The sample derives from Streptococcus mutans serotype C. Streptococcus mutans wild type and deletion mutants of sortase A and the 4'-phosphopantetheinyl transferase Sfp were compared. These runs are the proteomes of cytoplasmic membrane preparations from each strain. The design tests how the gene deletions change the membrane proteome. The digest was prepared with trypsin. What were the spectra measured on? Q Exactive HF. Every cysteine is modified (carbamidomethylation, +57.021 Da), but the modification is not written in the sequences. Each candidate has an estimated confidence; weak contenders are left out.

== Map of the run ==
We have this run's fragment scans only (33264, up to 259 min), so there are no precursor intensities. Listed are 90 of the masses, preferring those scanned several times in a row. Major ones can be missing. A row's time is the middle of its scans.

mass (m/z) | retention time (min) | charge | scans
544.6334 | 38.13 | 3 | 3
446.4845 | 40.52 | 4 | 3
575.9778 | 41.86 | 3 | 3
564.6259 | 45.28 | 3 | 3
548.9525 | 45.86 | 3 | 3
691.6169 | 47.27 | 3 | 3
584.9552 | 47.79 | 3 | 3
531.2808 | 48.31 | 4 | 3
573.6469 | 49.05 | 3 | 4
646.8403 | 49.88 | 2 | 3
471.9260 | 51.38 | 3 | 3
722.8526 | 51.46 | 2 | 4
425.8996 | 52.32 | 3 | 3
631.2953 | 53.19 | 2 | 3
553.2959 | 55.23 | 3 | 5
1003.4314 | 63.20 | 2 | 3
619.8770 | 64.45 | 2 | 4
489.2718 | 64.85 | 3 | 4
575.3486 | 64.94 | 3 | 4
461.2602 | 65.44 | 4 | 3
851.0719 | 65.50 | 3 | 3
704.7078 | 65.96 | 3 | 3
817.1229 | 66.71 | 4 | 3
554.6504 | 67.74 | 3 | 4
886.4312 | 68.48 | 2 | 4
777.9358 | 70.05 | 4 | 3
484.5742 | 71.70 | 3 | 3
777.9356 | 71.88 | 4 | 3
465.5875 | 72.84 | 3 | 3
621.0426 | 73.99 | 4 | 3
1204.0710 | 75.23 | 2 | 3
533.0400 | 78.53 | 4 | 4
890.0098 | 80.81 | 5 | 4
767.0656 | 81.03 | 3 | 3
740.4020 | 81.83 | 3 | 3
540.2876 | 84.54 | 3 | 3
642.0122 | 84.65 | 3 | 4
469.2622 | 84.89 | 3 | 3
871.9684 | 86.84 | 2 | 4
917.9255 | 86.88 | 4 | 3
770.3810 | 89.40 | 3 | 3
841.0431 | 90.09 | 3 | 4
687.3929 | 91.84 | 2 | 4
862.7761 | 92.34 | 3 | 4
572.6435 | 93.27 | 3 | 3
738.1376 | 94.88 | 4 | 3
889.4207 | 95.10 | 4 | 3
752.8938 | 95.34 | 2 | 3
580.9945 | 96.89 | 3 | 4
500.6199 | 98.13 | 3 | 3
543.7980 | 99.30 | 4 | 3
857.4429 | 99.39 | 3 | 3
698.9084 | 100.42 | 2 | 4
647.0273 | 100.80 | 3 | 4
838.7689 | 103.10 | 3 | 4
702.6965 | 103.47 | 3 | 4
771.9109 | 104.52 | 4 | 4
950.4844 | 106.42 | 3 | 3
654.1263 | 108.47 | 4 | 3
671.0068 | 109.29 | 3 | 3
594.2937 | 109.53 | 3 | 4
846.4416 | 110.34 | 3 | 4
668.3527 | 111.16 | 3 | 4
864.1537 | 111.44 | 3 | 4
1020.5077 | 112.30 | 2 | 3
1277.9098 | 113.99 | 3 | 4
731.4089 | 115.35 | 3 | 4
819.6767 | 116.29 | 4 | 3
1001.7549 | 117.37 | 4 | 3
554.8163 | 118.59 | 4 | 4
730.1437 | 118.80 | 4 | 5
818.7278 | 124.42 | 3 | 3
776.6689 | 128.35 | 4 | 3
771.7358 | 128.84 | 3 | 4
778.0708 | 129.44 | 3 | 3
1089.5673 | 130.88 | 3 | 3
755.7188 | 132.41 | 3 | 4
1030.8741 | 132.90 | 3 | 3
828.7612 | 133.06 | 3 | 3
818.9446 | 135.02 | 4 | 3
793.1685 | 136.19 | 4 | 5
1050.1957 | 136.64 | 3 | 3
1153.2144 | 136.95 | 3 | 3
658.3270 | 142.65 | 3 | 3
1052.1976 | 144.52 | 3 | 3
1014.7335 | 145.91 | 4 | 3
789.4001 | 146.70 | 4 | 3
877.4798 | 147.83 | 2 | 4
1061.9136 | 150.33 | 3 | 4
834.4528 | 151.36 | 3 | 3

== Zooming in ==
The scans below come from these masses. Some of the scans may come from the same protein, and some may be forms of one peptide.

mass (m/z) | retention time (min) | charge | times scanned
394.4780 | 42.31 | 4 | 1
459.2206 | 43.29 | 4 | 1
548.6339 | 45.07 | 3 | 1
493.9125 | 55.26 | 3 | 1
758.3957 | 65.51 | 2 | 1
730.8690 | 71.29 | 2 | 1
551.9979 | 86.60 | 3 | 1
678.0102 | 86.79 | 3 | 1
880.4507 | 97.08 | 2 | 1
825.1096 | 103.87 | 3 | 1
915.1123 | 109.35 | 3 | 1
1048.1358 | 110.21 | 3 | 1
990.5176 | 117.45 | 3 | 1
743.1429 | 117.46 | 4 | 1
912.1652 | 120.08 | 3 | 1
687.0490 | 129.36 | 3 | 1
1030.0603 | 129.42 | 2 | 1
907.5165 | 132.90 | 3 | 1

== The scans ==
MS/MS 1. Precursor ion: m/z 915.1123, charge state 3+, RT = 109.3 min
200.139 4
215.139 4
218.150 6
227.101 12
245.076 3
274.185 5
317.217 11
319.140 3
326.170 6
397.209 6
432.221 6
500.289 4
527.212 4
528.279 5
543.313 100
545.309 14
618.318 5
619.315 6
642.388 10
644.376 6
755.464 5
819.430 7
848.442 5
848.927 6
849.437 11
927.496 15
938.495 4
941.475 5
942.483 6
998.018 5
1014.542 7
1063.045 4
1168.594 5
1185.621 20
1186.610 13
Ions assigned:
m/z 200.139: y2-H2O
m/z 218.150: y2
m/z 227.101: int(PE)
m/z 317.217: y3
m/z 319.140: int(GFN)
m/z 326.170: int(VPE)
m/z 397.209: int(PEVA)
m/z 432.221: b4
m/z 528.279: b5-NH3
m/z 543.313: y5
m/z 545.309: b5
m/z 642.388: y6
m/z 644.376: b6
m/z 755.464: y7
m/z 927.496: y9
m/z 1014.542: y10
m/z 1168.594: y12-NH3
m/z 1185.621: y12
First choice: LGFNLVGYGCTTCIGNSGDLVPEVAK isolated at M+2 (65%); or LGFNLVGYGCTTCIGN(+0.98)SGDLVPEVAK isolated at M+1 (25%)

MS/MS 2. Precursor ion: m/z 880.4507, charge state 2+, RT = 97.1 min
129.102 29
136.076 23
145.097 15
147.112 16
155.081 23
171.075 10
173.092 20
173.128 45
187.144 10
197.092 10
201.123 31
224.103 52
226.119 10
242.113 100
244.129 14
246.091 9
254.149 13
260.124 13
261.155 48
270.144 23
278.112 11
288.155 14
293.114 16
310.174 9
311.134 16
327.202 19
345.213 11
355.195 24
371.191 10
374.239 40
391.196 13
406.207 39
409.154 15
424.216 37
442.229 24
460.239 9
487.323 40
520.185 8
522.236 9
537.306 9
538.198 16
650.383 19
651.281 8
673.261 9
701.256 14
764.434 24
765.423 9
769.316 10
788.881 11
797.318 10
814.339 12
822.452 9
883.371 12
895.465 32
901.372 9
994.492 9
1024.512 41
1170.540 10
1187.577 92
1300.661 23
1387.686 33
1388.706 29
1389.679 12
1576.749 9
Ions assigned:
m/z 129.102: y1-H2O
m/z 136.076: imm Y
m/z 145.097: a2
m/z 147.112: y1
m/z 155.081: b2-H2O
m/z 173.092: b2
m/z 173.128: int(SL-CO)
m/z 201.123: int(SL)
m/z 242.113: b3-H2O
m/z 244.129: y2-NH3
m/z 246.091: int(MN)
m/z 260.124: b3
m/z 261.155: y2
m/z 270.144: int(SLS-H2O)
m/z 278.112: int(NY)
m/z 288.155: int(SLS)
m/z 293.114: int(YE)
m/z 355.195: b4-H2O
m/z 374.239: y3
m/z 391.196: int(NYL)
m/z 409.154: int(MNY)
m/z 442.229: b5-H2O
m/z 460.239: b5
m/z 487.323: y4
m/z 522.236: int(MNYL)
m/z 538.198: int(YEMN)
m/z 650.383: y5
m/z 764.434: y6
m/z 895.465: y7
m/z 1024.512: y8
m/z 1170.540: y9-NH3
m/z 1187.577: y9
m/z 1300.661: y10
m/z 1387.686: y11
First choice: ATSLSIYEMNYLLNK (99%)

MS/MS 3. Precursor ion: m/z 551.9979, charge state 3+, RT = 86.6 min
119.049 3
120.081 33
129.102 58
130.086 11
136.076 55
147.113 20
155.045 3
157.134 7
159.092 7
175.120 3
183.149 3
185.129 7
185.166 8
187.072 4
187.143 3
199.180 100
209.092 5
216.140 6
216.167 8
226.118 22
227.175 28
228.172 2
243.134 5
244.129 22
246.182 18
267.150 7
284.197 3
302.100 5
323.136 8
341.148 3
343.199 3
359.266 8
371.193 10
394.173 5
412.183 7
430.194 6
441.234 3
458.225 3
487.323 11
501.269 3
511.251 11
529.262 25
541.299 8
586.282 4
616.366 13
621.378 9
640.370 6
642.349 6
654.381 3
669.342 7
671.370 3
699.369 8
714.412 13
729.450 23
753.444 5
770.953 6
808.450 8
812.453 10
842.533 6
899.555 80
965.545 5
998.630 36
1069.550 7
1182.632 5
Ions assigned: none made
First choice: no peptide assigned

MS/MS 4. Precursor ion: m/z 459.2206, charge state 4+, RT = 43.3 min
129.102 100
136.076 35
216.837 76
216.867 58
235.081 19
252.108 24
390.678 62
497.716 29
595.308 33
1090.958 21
Ions assigned:
m/z 129.102: y1-H2O
m/z 136.076: imm Y
m/z 235.081: b2-NH3
m/z 252.108: b2
m/z 390.678: b6²⁺
m/z 497.716: b8-H2O²⁺
m/z 595.308: y5
First choice: NHLYHDMTNLPSYTK (60%); or something unlisted (40%)

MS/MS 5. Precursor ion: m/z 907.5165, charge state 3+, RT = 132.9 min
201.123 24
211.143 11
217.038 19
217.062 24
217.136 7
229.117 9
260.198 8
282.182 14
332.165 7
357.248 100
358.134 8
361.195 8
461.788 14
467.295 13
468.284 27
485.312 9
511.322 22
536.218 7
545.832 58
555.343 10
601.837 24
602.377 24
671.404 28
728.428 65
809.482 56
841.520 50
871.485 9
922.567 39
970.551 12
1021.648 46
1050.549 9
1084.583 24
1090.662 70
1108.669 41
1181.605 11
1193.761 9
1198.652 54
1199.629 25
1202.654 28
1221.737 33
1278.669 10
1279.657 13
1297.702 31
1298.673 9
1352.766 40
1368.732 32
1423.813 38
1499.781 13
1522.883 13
Ions assigned:
m/z 201.123: int(SI)
m/z 211.143: int(PI)
m/z 260.198: y2
m/z 332.165: int(SIM)
m/z 357.248: y3
m/z 358.134: int(NNE)
m/z 461.788: b8²⁺
m/z 467.295: y4-H2O
m/z 468.284: y4-NH3
m/z 485.312: y4
m/z 511.322: b9²⁺
m/z 545.832: b10-H2O²⁺
m/z 602.377: b11-H2O²⁺
m/z 671.404: y6
m/z 728.428: y7
m/z 809.482: b7
m/z 841.520: y8
m/z 922.567: b8
m/z 970.551: y9
m/z 1021.648: b9
m/z 1084.583: y10
m/z 1090.662: b10-H2O
m/z 1108.669: b10
m/z 1181.605: y11-NH3
m/z 1193.761: a11
m/z 1198.652: y11
m/z 1221.737: b11
m/z 1297.702: y12
m/z 1352.766: b12
m/z 1368.732: y13
m/z 1423.813: b13
m/z 1499.781: y14
m/z 1522.883: b14
First choice: LLRPDTILVSIMAVNNEIGSVQPIK (99%)

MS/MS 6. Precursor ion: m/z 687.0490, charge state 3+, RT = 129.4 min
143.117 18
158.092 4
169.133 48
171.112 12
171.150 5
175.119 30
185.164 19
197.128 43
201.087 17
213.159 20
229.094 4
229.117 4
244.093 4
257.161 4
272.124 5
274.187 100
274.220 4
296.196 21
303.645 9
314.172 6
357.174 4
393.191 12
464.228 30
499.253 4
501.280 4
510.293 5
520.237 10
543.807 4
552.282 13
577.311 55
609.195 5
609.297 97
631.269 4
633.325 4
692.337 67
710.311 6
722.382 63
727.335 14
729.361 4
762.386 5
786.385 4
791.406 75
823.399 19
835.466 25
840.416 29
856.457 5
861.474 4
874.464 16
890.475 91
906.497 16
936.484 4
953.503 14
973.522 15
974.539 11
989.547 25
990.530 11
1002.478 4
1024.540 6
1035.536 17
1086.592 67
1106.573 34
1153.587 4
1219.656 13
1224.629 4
Ions assigned:
m/z 158.092: y1-NH3
m/z 169.133: int(VP-CO)
m/z 175.119: y1
m/z 185.164: a2
m/z 197.128: int(VP)
m/z 213.159: b2
m/z 229.117: int(DL)
m/z 244.093: int(QD)
m/z 296.196: int(VPV)
m/z 314.172: int(VVD)
m/z 357.174: int(LQD)
m/z 393.191: y3
m/z 464.228: y4
m/z 510.293: int(PVVVD)
m/z 577.311: y5
m/z 692.337: y6
m/z 791.406: y7
m/z 856.457: b8-H2O
m/z 874.464: b8
m/z 890.475: y8
m/z 989.547: y9
m/z 1086.592: y10
First choice: VILQDFTGVPVVVDLASMR (99%)
Looks chimeric with: AVDNVNNIIAEALIGYDVR, 3+, precursor 687.03. Ions: b2 171.112, y2 274.187, b5 499.253, y5 609.297, y6 722.382, b7 727.335, y7 835.466, b8 840.416, y8 906.497, b9 953.503, b10 1024.540, b11 1153.587

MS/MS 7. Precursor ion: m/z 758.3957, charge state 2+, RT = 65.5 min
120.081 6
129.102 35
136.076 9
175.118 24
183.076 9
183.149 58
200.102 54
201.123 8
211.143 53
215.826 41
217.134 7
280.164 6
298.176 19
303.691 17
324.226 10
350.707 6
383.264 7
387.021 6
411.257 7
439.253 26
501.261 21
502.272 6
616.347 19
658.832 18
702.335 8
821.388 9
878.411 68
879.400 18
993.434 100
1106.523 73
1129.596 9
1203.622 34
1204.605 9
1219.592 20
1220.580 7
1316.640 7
Ions assigned:
m/z 120.081: imm F
m/z 175.118: y1
m/z 201.123: b2
m/z 280.164: b3-H2O
m/z 298.176: b3
m/z 383.264: a4
m/z 411.257: b4
m/z 821.388: y8
m/z 878.411: y9
First choice: ISPLLNGGGQEAGFR (90%)

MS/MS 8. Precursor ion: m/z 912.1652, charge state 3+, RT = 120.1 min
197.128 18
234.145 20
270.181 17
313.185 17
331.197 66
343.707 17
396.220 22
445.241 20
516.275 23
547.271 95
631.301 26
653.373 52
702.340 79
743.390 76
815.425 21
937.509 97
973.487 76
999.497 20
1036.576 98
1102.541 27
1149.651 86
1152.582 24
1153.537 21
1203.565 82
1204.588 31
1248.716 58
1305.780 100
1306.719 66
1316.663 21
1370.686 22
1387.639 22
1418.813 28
Ions assigned:
m/z 197.128: int(PV)
m/z 234.145: y2
m/z 270.181: int(LVG)
m/z 313.185: y3-H2O
m/z 331.197: y3
m/z 445.241: y4
m/z 516.275: y5
m/z 631.301: y6
m/z 653.373: b12²⁺
m/z 702.340: y7
m/z 815.425: y8
m/z 937.509: b8
m/z 973.487: y10
m/z 1036.576: b9
m/z 1102.541: y11
m/z 1149.651: b10
m/z 1203.565: y12
m/z 1248.716: b11
m/z 1316.663: y13
m/z 1418.813: b13
First choice: RLPVIENDVLVGLLTEGTIADANPSK (90%)

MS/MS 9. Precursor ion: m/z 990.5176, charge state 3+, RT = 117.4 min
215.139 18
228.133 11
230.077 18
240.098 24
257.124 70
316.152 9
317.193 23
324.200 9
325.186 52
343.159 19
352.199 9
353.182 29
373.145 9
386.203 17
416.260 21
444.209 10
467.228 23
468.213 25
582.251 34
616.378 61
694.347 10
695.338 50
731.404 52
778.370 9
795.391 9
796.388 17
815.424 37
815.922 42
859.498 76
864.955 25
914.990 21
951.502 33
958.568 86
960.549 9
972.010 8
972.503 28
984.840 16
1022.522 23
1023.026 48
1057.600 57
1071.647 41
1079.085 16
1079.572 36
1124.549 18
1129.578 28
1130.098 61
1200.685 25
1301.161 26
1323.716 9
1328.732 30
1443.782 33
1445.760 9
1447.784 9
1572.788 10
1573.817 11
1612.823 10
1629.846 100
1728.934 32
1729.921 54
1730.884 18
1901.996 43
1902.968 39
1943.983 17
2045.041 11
Ions assigned:
m/z 215.139: int(LT)
m/z 228.133: int(NL)
m/z 230.077: int(DN)
m/z 240.098: b3-NH3
m/z 257.124: b3
m/z 316.152: int(TDV)
m/z 317.193: y3
m/z 343.159: int(IDN)
m/z 352.199: b4-H2O
m/z 353.182: b4-NH3
m/z 416.260: y4
m/z 444.209: int(DNLT)
m/z 467.228: b5-H2O
m/z 468.213: b5-NH3
m/z 582.251: b6-NH3
m/z 616.378: y6
m/z 694.347: b7-H2O
m/z 695.338: b7-NH3
m/z 731.404: y7
m/z 795.391: b8-H2O
m/z 796.388: b8-NH3
m/z 815.424: y15²⁺
m/z 815.922: y15²⁺ M+1
m/z 859.498: y8
m/z 864.955: y16²⁺
m/z 958.568: y9
m/z 972.010: y18²⁺
m/z 984.840: precursor-NH3³⁺
m/z 1022.522: y19²⁺
m/z 1023.026: y19²⁺ M+1
m/z 1071.647: y10
m/z 1079.085: y20²⁺
m/z 1124.549: b11-H2O
m/z 1129.578: y21²⁺
m/z 1200.685: y11
m/z 1328.732: y12
m/z 1443.782: y13
m/z 1612.823: y15-NH3
m/z 1629.846: y15
m/z 1728.934: y16
First choice: QGAIDNLTLTDVVGEDQEIVKDSLVAAR (99%)

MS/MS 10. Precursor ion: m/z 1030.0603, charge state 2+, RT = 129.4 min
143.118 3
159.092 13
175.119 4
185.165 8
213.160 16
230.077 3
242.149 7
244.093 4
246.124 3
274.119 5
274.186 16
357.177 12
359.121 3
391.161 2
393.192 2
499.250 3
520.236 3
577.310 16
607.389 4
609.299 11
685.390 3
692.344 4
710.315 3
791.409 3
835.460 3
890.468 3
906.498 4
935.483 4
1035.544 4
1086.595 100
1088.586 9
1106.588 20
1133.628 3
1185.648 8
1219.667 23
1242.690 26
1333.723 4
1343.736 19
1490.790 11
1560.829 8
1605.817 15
Same neutral mass as scan 6, in a different charge state and at about the same time. Recurring here: that scan's b2, y1, y3, y5, y6, y7, y8 and y10.
Ions assigned:
m/z 175.119: y1
m/z 185.165: a2
m/z 213.160: b2
m/z 242.149: int(LQ)
m/z 244.093: int(QD)
m/z 357.177: int(LQD)
m/z 391.161: int(QDF)
m/z 393.192: y3
m/z 577.310: y5
m/z 692.344: y6
m/z 791.409: y7
m/z 890.468: y8
m/z 1086.595: y10
m/z 1185.648: y11
m/z 1242.690: y12
m/z 1343.736: y13
m/z 1490.790: y14
m/z 1605.817: y15
First choice: VILQDFTGVPVVVDLASMR (90%)

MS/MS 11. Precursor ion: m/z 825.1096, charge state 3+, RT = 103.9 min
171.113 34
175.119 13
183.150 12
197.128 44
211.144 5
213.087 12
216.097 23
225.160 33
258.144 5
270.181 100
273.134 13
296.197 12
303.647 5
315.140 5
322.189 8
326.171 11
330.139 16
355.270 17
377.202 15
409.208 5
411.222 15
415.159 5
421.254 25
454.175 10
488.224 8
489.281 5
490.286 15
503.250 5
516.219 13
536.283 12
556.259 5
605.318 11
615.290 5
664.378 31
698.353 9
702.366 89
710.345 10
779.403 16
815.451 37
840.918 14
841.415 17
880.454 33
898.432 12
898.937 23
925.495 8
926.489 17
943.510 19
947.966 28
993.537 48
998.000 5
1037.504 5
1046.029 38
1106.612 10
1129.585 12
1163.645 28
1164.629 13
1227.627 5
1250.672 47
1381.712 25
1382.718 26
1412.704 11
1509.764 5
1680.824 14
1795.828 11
Ions assigned:
m/z 171.113: b2
m/z 175.119: y1
m/z 183.150: int(LP-CO)
m/z 197.128: int(PV)
m/z 211.144: int(LP)
m/z 258.144: int(SGI)
m/z 270.181: b3
m/z 296.197: int(PVV)
m/z 322.189: y2
m/z 411.222: int(PVVD)
m/z 415.159: int(DGNQ)
m/z 421.254: y3
m/z 536.283: y4
m/z 664.378: y5
m/z 779.403: y6
m/z 840.918: y15²⁺
m/z 841.415: y15²⁺ M+1
m/z 880.454: y7
m/z 898.432: y16²⁺
m/z 898.937: y16²⁺ M+1
m/z 947.966: y17²⁺
m/z 993.537: y8
m/z 1037.504: y19-NH3²⁺
m/z 1046.029: y19²⁺
m/z 1106.612: y9
m/z 1163.645: y10
m/z 1250.672: y11
m/z 1381.712: y12
m/z 1382.718: y12 M+1
m/z 1509.764: y13
m/z 1680.824: y15
First choice: IGVLPVVDGNQMSGIITDKDVFR (99%)
Looks chimeric with: TNNWVDDGEAENWQLPDLTEK, 3+, precursor 825.37. Ions: b2 216.097, b3 330.139, y3 377.202, y4 490.286, b4 516.219, b5 615.290, y6 702.366, y7 815.451, y8 943.510, y9 1129.585

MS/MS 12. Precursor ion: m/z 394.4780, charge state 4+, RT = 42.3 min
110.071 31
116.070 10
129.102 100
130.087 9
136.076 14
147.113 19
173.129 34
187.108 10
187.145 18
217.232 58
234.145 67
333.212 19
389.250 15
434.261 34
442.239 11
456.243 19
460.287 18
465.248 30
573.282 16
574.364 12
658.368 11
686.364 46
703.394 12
Ions assigned:
m/z 129.102: y1-H2O
m/z 130.087: y1-NH3
m/z 147.113: y1
m/z 187.108: int(VS)
m/z 234.145: y2
m/z 333.212: y3
m/z 434.261: y4
m/z 442.239: b4
m/z 456.243: b8-H2O²⁺
m/z 465.248: b8²⁺
m/z 573.282: b5
m/z 658.368: a6
m/z 686.364: b6
First choice: ARDVMIKDVITVSK (99%)

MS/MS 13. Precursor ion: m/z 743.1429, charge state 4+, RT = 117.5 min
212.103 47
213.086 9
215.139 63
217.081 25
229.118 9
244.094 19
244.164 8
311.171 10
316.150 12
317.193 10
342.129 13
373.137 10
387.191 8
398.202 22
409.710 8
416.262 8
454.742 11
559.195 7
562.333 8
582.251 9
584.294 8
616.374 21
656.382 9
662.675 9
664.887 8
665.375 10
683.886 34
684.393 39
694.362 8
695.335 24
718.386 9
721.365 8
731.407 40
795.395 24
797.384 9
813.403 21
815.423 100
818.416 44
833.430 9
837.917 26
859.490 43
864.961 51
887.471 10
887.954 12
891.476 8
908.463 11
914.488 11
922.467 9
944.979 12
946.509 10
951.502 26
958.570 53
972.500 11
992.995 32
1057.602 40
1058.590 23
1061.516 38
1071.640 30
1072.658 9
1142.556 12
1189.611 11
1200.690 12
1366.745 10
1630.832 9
The same neutral mass as scan 9, in a different charge state and at about the same time. Shared peaks include scan 9's y6, y7, y8, y9, y10, y11, y15²⁺ and y16²⁺.
Ions assigned:
m/z 316.150: int(TDV)
m/z 317.193: y3
m/z 373.137: int(EDQ)
m/z 416.262: y4
m/z 582.251: b6-NH3
m/z 616.374: y6
m/z 664.887: y12²⁺
m/z 694.362: b7-H2O
m/z 695.335: b7-NH3
m/z 731.407: y7
m/z 795.395: b8-H2O
m/z 813.403: b8
m/z 815.423: y15²⁺
m/z 859.490: y8
m/z 864.961: y16²⁺
m/z 914.488: y17²⁺
m/z 958.570: y9
m/z 1071.640: y10
m/z 1142.556: b11
m/z 1200.690: y11
First choice: QGAIDNLTLTDVVGEDQEIVKDSLVAAR (90%)

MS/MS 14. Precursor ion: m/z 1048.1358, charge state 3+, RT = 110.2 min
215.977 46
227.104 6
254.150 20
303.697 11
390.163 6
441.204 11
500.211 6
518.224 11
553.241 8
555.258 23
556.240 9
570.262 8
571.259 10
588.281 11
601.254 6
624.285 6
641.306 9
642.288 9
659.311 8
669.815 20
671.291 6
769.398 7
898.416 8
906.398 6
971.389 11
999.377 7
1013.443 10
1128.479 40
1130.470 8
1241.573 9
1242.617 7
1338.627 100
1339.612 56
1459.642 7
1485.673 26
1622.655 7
Ions assigned:
m/z 227.104: int(PE)
m/z 254.150: b3-H2O
m/z 390.163: int(PEY)
m/z 441.204: y7-NH3²⁺
m/z 518.224: int(PEYGA)
m/z 555.258: y4
m/z 556.240: y9-NH3²⁺
m/z 570.262: b6-H2O
m/z 571.259: b6-NH3
m/z 588.281: b6
m/z 641.306: b7-H2O
m/z 642.288: b7-NH3
m/z 659.311: b7
m/z 669.815: y11²⁺
m/z 671.291: int(PIDDET)
m/z 769.398: y6
m/z 1013.443: y8
m/z 1128.479: y9
m/z 1241.573: y10
m/z 1338.627: y11
m/z 1485.673: y12
First choice: ATVANMAPEYGATCGYFPIDDETLNYMK (90%)

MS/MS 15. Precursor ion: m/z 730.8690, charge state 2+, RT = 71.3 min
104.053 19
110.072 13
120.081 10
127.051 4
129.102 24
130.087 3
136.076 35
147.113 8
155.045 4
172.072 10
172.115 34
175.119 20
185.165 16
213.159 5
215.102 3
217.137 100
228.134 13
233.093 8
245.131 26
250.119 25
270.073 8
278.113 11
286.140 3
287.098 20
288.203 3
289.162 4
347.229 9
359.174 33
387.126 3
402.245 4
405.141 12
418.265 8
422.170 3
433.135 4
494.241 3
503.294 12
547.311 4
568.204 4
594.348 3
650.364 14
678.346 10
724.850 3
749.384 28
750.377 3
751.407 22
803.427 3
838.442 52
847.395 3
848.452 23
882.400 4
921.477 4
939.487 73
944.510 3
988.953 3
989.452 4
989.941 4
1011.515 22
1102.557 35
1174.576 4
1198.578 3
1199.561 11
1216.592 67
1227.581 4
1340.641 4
Ions assigned:
m/z 104.053: imm M
m/z 120.081: imm F
m/z 136.076: imm Y
m/z 175.119: y1
m/z 217.137: a2
m/z 228.134: int(IN)
m/z 245.131: b2
m/z 250.119: int(NY-CO)
m/z 278.113: int(NY)
m/z 289.162: y2
m/z 359.174: b3
m/z 402.245: y3
m/z 503.294: y4
m/z 650.364: y5
m/z 751.407: y6
m/z 838.442: y7
m/z 921.477: y8-H2O
m/z 939.487: y8
m/z 1102.557: y9
m/z 1198.578: y10-H2O
m/z 1199.561: y10-NH3
m/z 1216.592: y10
First choice: MINYTSTFTLNR (90%)
Looks chimeric with: GNDYYVAMEASLK, 2+, precursor 730.84. Ions: y1 147.113, b2 172.072, b3 287.098, y3 347.229, y4 418.265, y5 547.311, y6 678.346, y7 749.384, y8 848.452, y9 1011.515, y10 1174.576

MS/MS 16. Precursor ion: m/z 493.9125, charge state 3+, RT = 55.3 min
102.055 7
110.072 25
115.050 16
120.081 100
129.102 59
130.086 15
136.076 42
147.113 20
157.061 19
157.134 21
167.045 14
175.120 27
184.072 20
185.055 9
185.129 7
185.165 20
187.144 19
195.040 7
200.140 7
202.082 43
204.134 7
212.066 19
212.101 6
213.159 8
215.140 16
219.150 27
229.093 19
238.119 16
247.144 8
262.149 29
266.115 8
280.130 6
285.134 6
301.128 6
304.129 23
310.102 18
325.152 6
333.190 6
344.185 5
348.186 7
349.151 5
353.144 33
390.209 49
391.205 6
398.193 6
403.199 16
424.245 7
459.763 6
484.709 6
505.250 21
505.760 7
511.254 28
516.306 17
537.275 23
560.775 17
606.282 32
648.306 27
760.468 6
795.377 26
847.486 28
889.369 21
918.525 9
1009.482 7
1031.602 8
Ions assigned:
m/z 102.055: imm E
m/z 110.072: imm H
m/z 120.081: imm F
m/z 129.102: y1-H2O
m/z 130.086: y1-NH3
m/z 136.076: imm Y
m/z 147.113: y1
m/z 212.066: b2-NH3
m/z 229.093: b2
m/z 325.152: b3-NH3
m/z 348.186: y3
m/z 398.193: y6²⁺
m/z 505.250: y8²⁺
m/z 511.254: y4
m/z 560.775: y9-H2O²⁺
m/z 648.306: y5
m/z 795.377: y6
First choice: NNIETLFHYNSK (99%)
Looks chimeric with: SNFVLASSLKEVGK, 3+, precursor 493.61. Ions: b2 202.082, y2 204.134, b3 349.151, y8 847.486, y9 918.525, y10 1031.602

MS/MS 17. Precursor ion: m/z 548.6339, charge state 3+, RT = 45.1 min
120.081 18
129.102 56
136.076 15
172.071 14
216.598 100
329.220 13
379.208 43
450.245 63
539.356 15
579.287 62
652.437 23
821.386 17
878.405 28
Against scan 7, the neutral mass is about 128.10 Da heavier. Shared peaks include scan 7's y8 and y9. Moved by the same mass: that scan's b2 to 329.220 (b3 here), b4 to 539.356 (b5 here).
Ions assigned:
m/z 120.081: imm F
m/z 172.071: int(NG)
m/z 329.220: b3
m/z 379.208: y3
m/z 450.245: y4
m/z 539.356: b5
m/z 579.287: y5
m/z 652.437: b6
m/z 821.386: y8
m/z 878.405: y9
First choice: KISPLLNGGGQEAGFR (99%)

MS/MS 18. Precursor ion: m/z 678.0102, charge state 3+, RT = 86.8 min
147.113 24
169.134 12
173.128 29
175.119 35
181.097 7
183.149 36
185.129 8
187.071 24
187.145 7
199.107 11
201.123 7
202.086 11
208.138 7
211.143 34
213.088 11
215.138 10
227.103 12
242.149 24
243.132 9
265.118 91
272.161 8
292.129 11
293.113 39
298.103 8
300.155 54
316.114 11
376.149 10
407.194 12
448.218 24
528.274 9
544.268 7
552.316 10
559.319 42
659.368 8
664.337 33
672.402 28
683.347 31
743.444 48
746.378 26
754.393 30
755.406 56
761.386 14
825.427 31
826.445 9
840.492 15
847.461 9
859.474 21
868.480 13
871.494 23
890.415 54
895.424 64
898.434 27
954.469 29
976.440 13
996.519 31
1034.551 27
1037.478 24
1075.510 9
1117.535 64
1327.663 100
Ions assigned:
m/z 147.113: y1
m/z 265.118: a2
m/z 293.113: b2
m/z 298.103: int(EGE-H2O)
m/z 300.155: int(GEI)
m/z 316.114: int(EGE)
m/z 552.316: y4
m/z 664.337: y11²⁺
m/z 683.347: y5
m/z 754.393: y6
m/z 825.427: y7
m/z 954.469: y8
m/z 1117.535: y9
m/z 1327.663: y11
First choice: YEGEILPIYEAAMNYKK (99%)

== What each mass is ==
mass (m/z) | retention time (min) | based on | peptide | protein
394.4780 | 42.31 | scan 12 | ARDVMIKDVITVSK | CBS domain-containing protein (A0AAX1K3D0)
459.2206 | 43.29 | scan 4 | NHLYHDMTNLPSYTK (uncertain) | acn, if the peptide is right
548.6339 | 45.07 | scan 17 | KISPLLNGGGQEAGFR | Aminotransferase (Q8DUR2)
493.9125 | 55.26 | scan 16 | NNIETLFHYNSK | acn
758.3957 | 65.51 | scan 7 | ISPLLNGGGQEAGFR | Aminotransferase (Q8DUR2)
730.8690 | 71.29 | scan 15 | MINYTSTFTLNR | acn
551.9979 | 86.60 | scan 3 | not assigned | -
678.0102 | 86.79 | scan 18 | YEGEILPIYEAAMNYKK | acn
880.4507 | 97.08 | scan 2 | ATSLSIYEMNYLLNK | CBS domain-containing protein (A0AAX1K3D0)
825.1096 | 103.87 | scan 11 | IGVLPVVDGNQMSGIITDKDVFR | CBS domain-containing protein (A0AAX1K3D0)
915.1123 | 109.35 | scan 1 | LGFNLVGYGCTTCIGNSGDLVPEVAK isolated at M+2 (uncertain) | acn
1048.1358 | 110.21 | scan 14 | ATVANMAPEYGATCGYFPIDDETLNYMK | acn
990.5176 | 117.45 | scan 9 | QGAIDNLTLTDVVGEDQEIVKDSLVAAR | wapA
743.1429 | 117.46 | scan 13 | QGAIDNLTLTDVVGEDQEIVKDSLVAAR | wapA
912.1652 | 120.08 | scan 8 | RLPVIENDVLVGLLTEGTIADANPSK | CBS domain-containing protein (A0AAX1K3D0)
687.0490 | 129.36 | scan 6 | VILQDFTGVPVVVDLASMR | acn
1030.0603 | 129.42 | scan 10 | VILQDFTGVPVVVDLASMR | acn
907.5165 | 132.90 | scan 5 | LLRPDTILVSIMAVNNEIGSVQPIK | Aminotransferase (Q8DUR2)

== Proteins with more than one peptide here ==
- Scans 1, 6, 10, 14, 15, 16 and 18: 6 peptides of Aconitate hydratase A (acn, Q59938). These scans cover residues 1-12, 57-68, 81-99, 292-319, 490-515 and 739-755 of its 888 residues. Scan 4 may belong here too.
- Scans 2, 8, 11 and 12: 4 peptides of CBS domain-containing protein (IGS65_000445, A0AAX1K3D0). These scans cover residues 34-74, 77-90 and 106-128 of its 219 residues.
- Scans 5, 7 and 17: 3 peptides of Aminotransferase (SMU_841, Q8DUR2). These scans cover residues 134-158 and 219-234 of its 380 residues.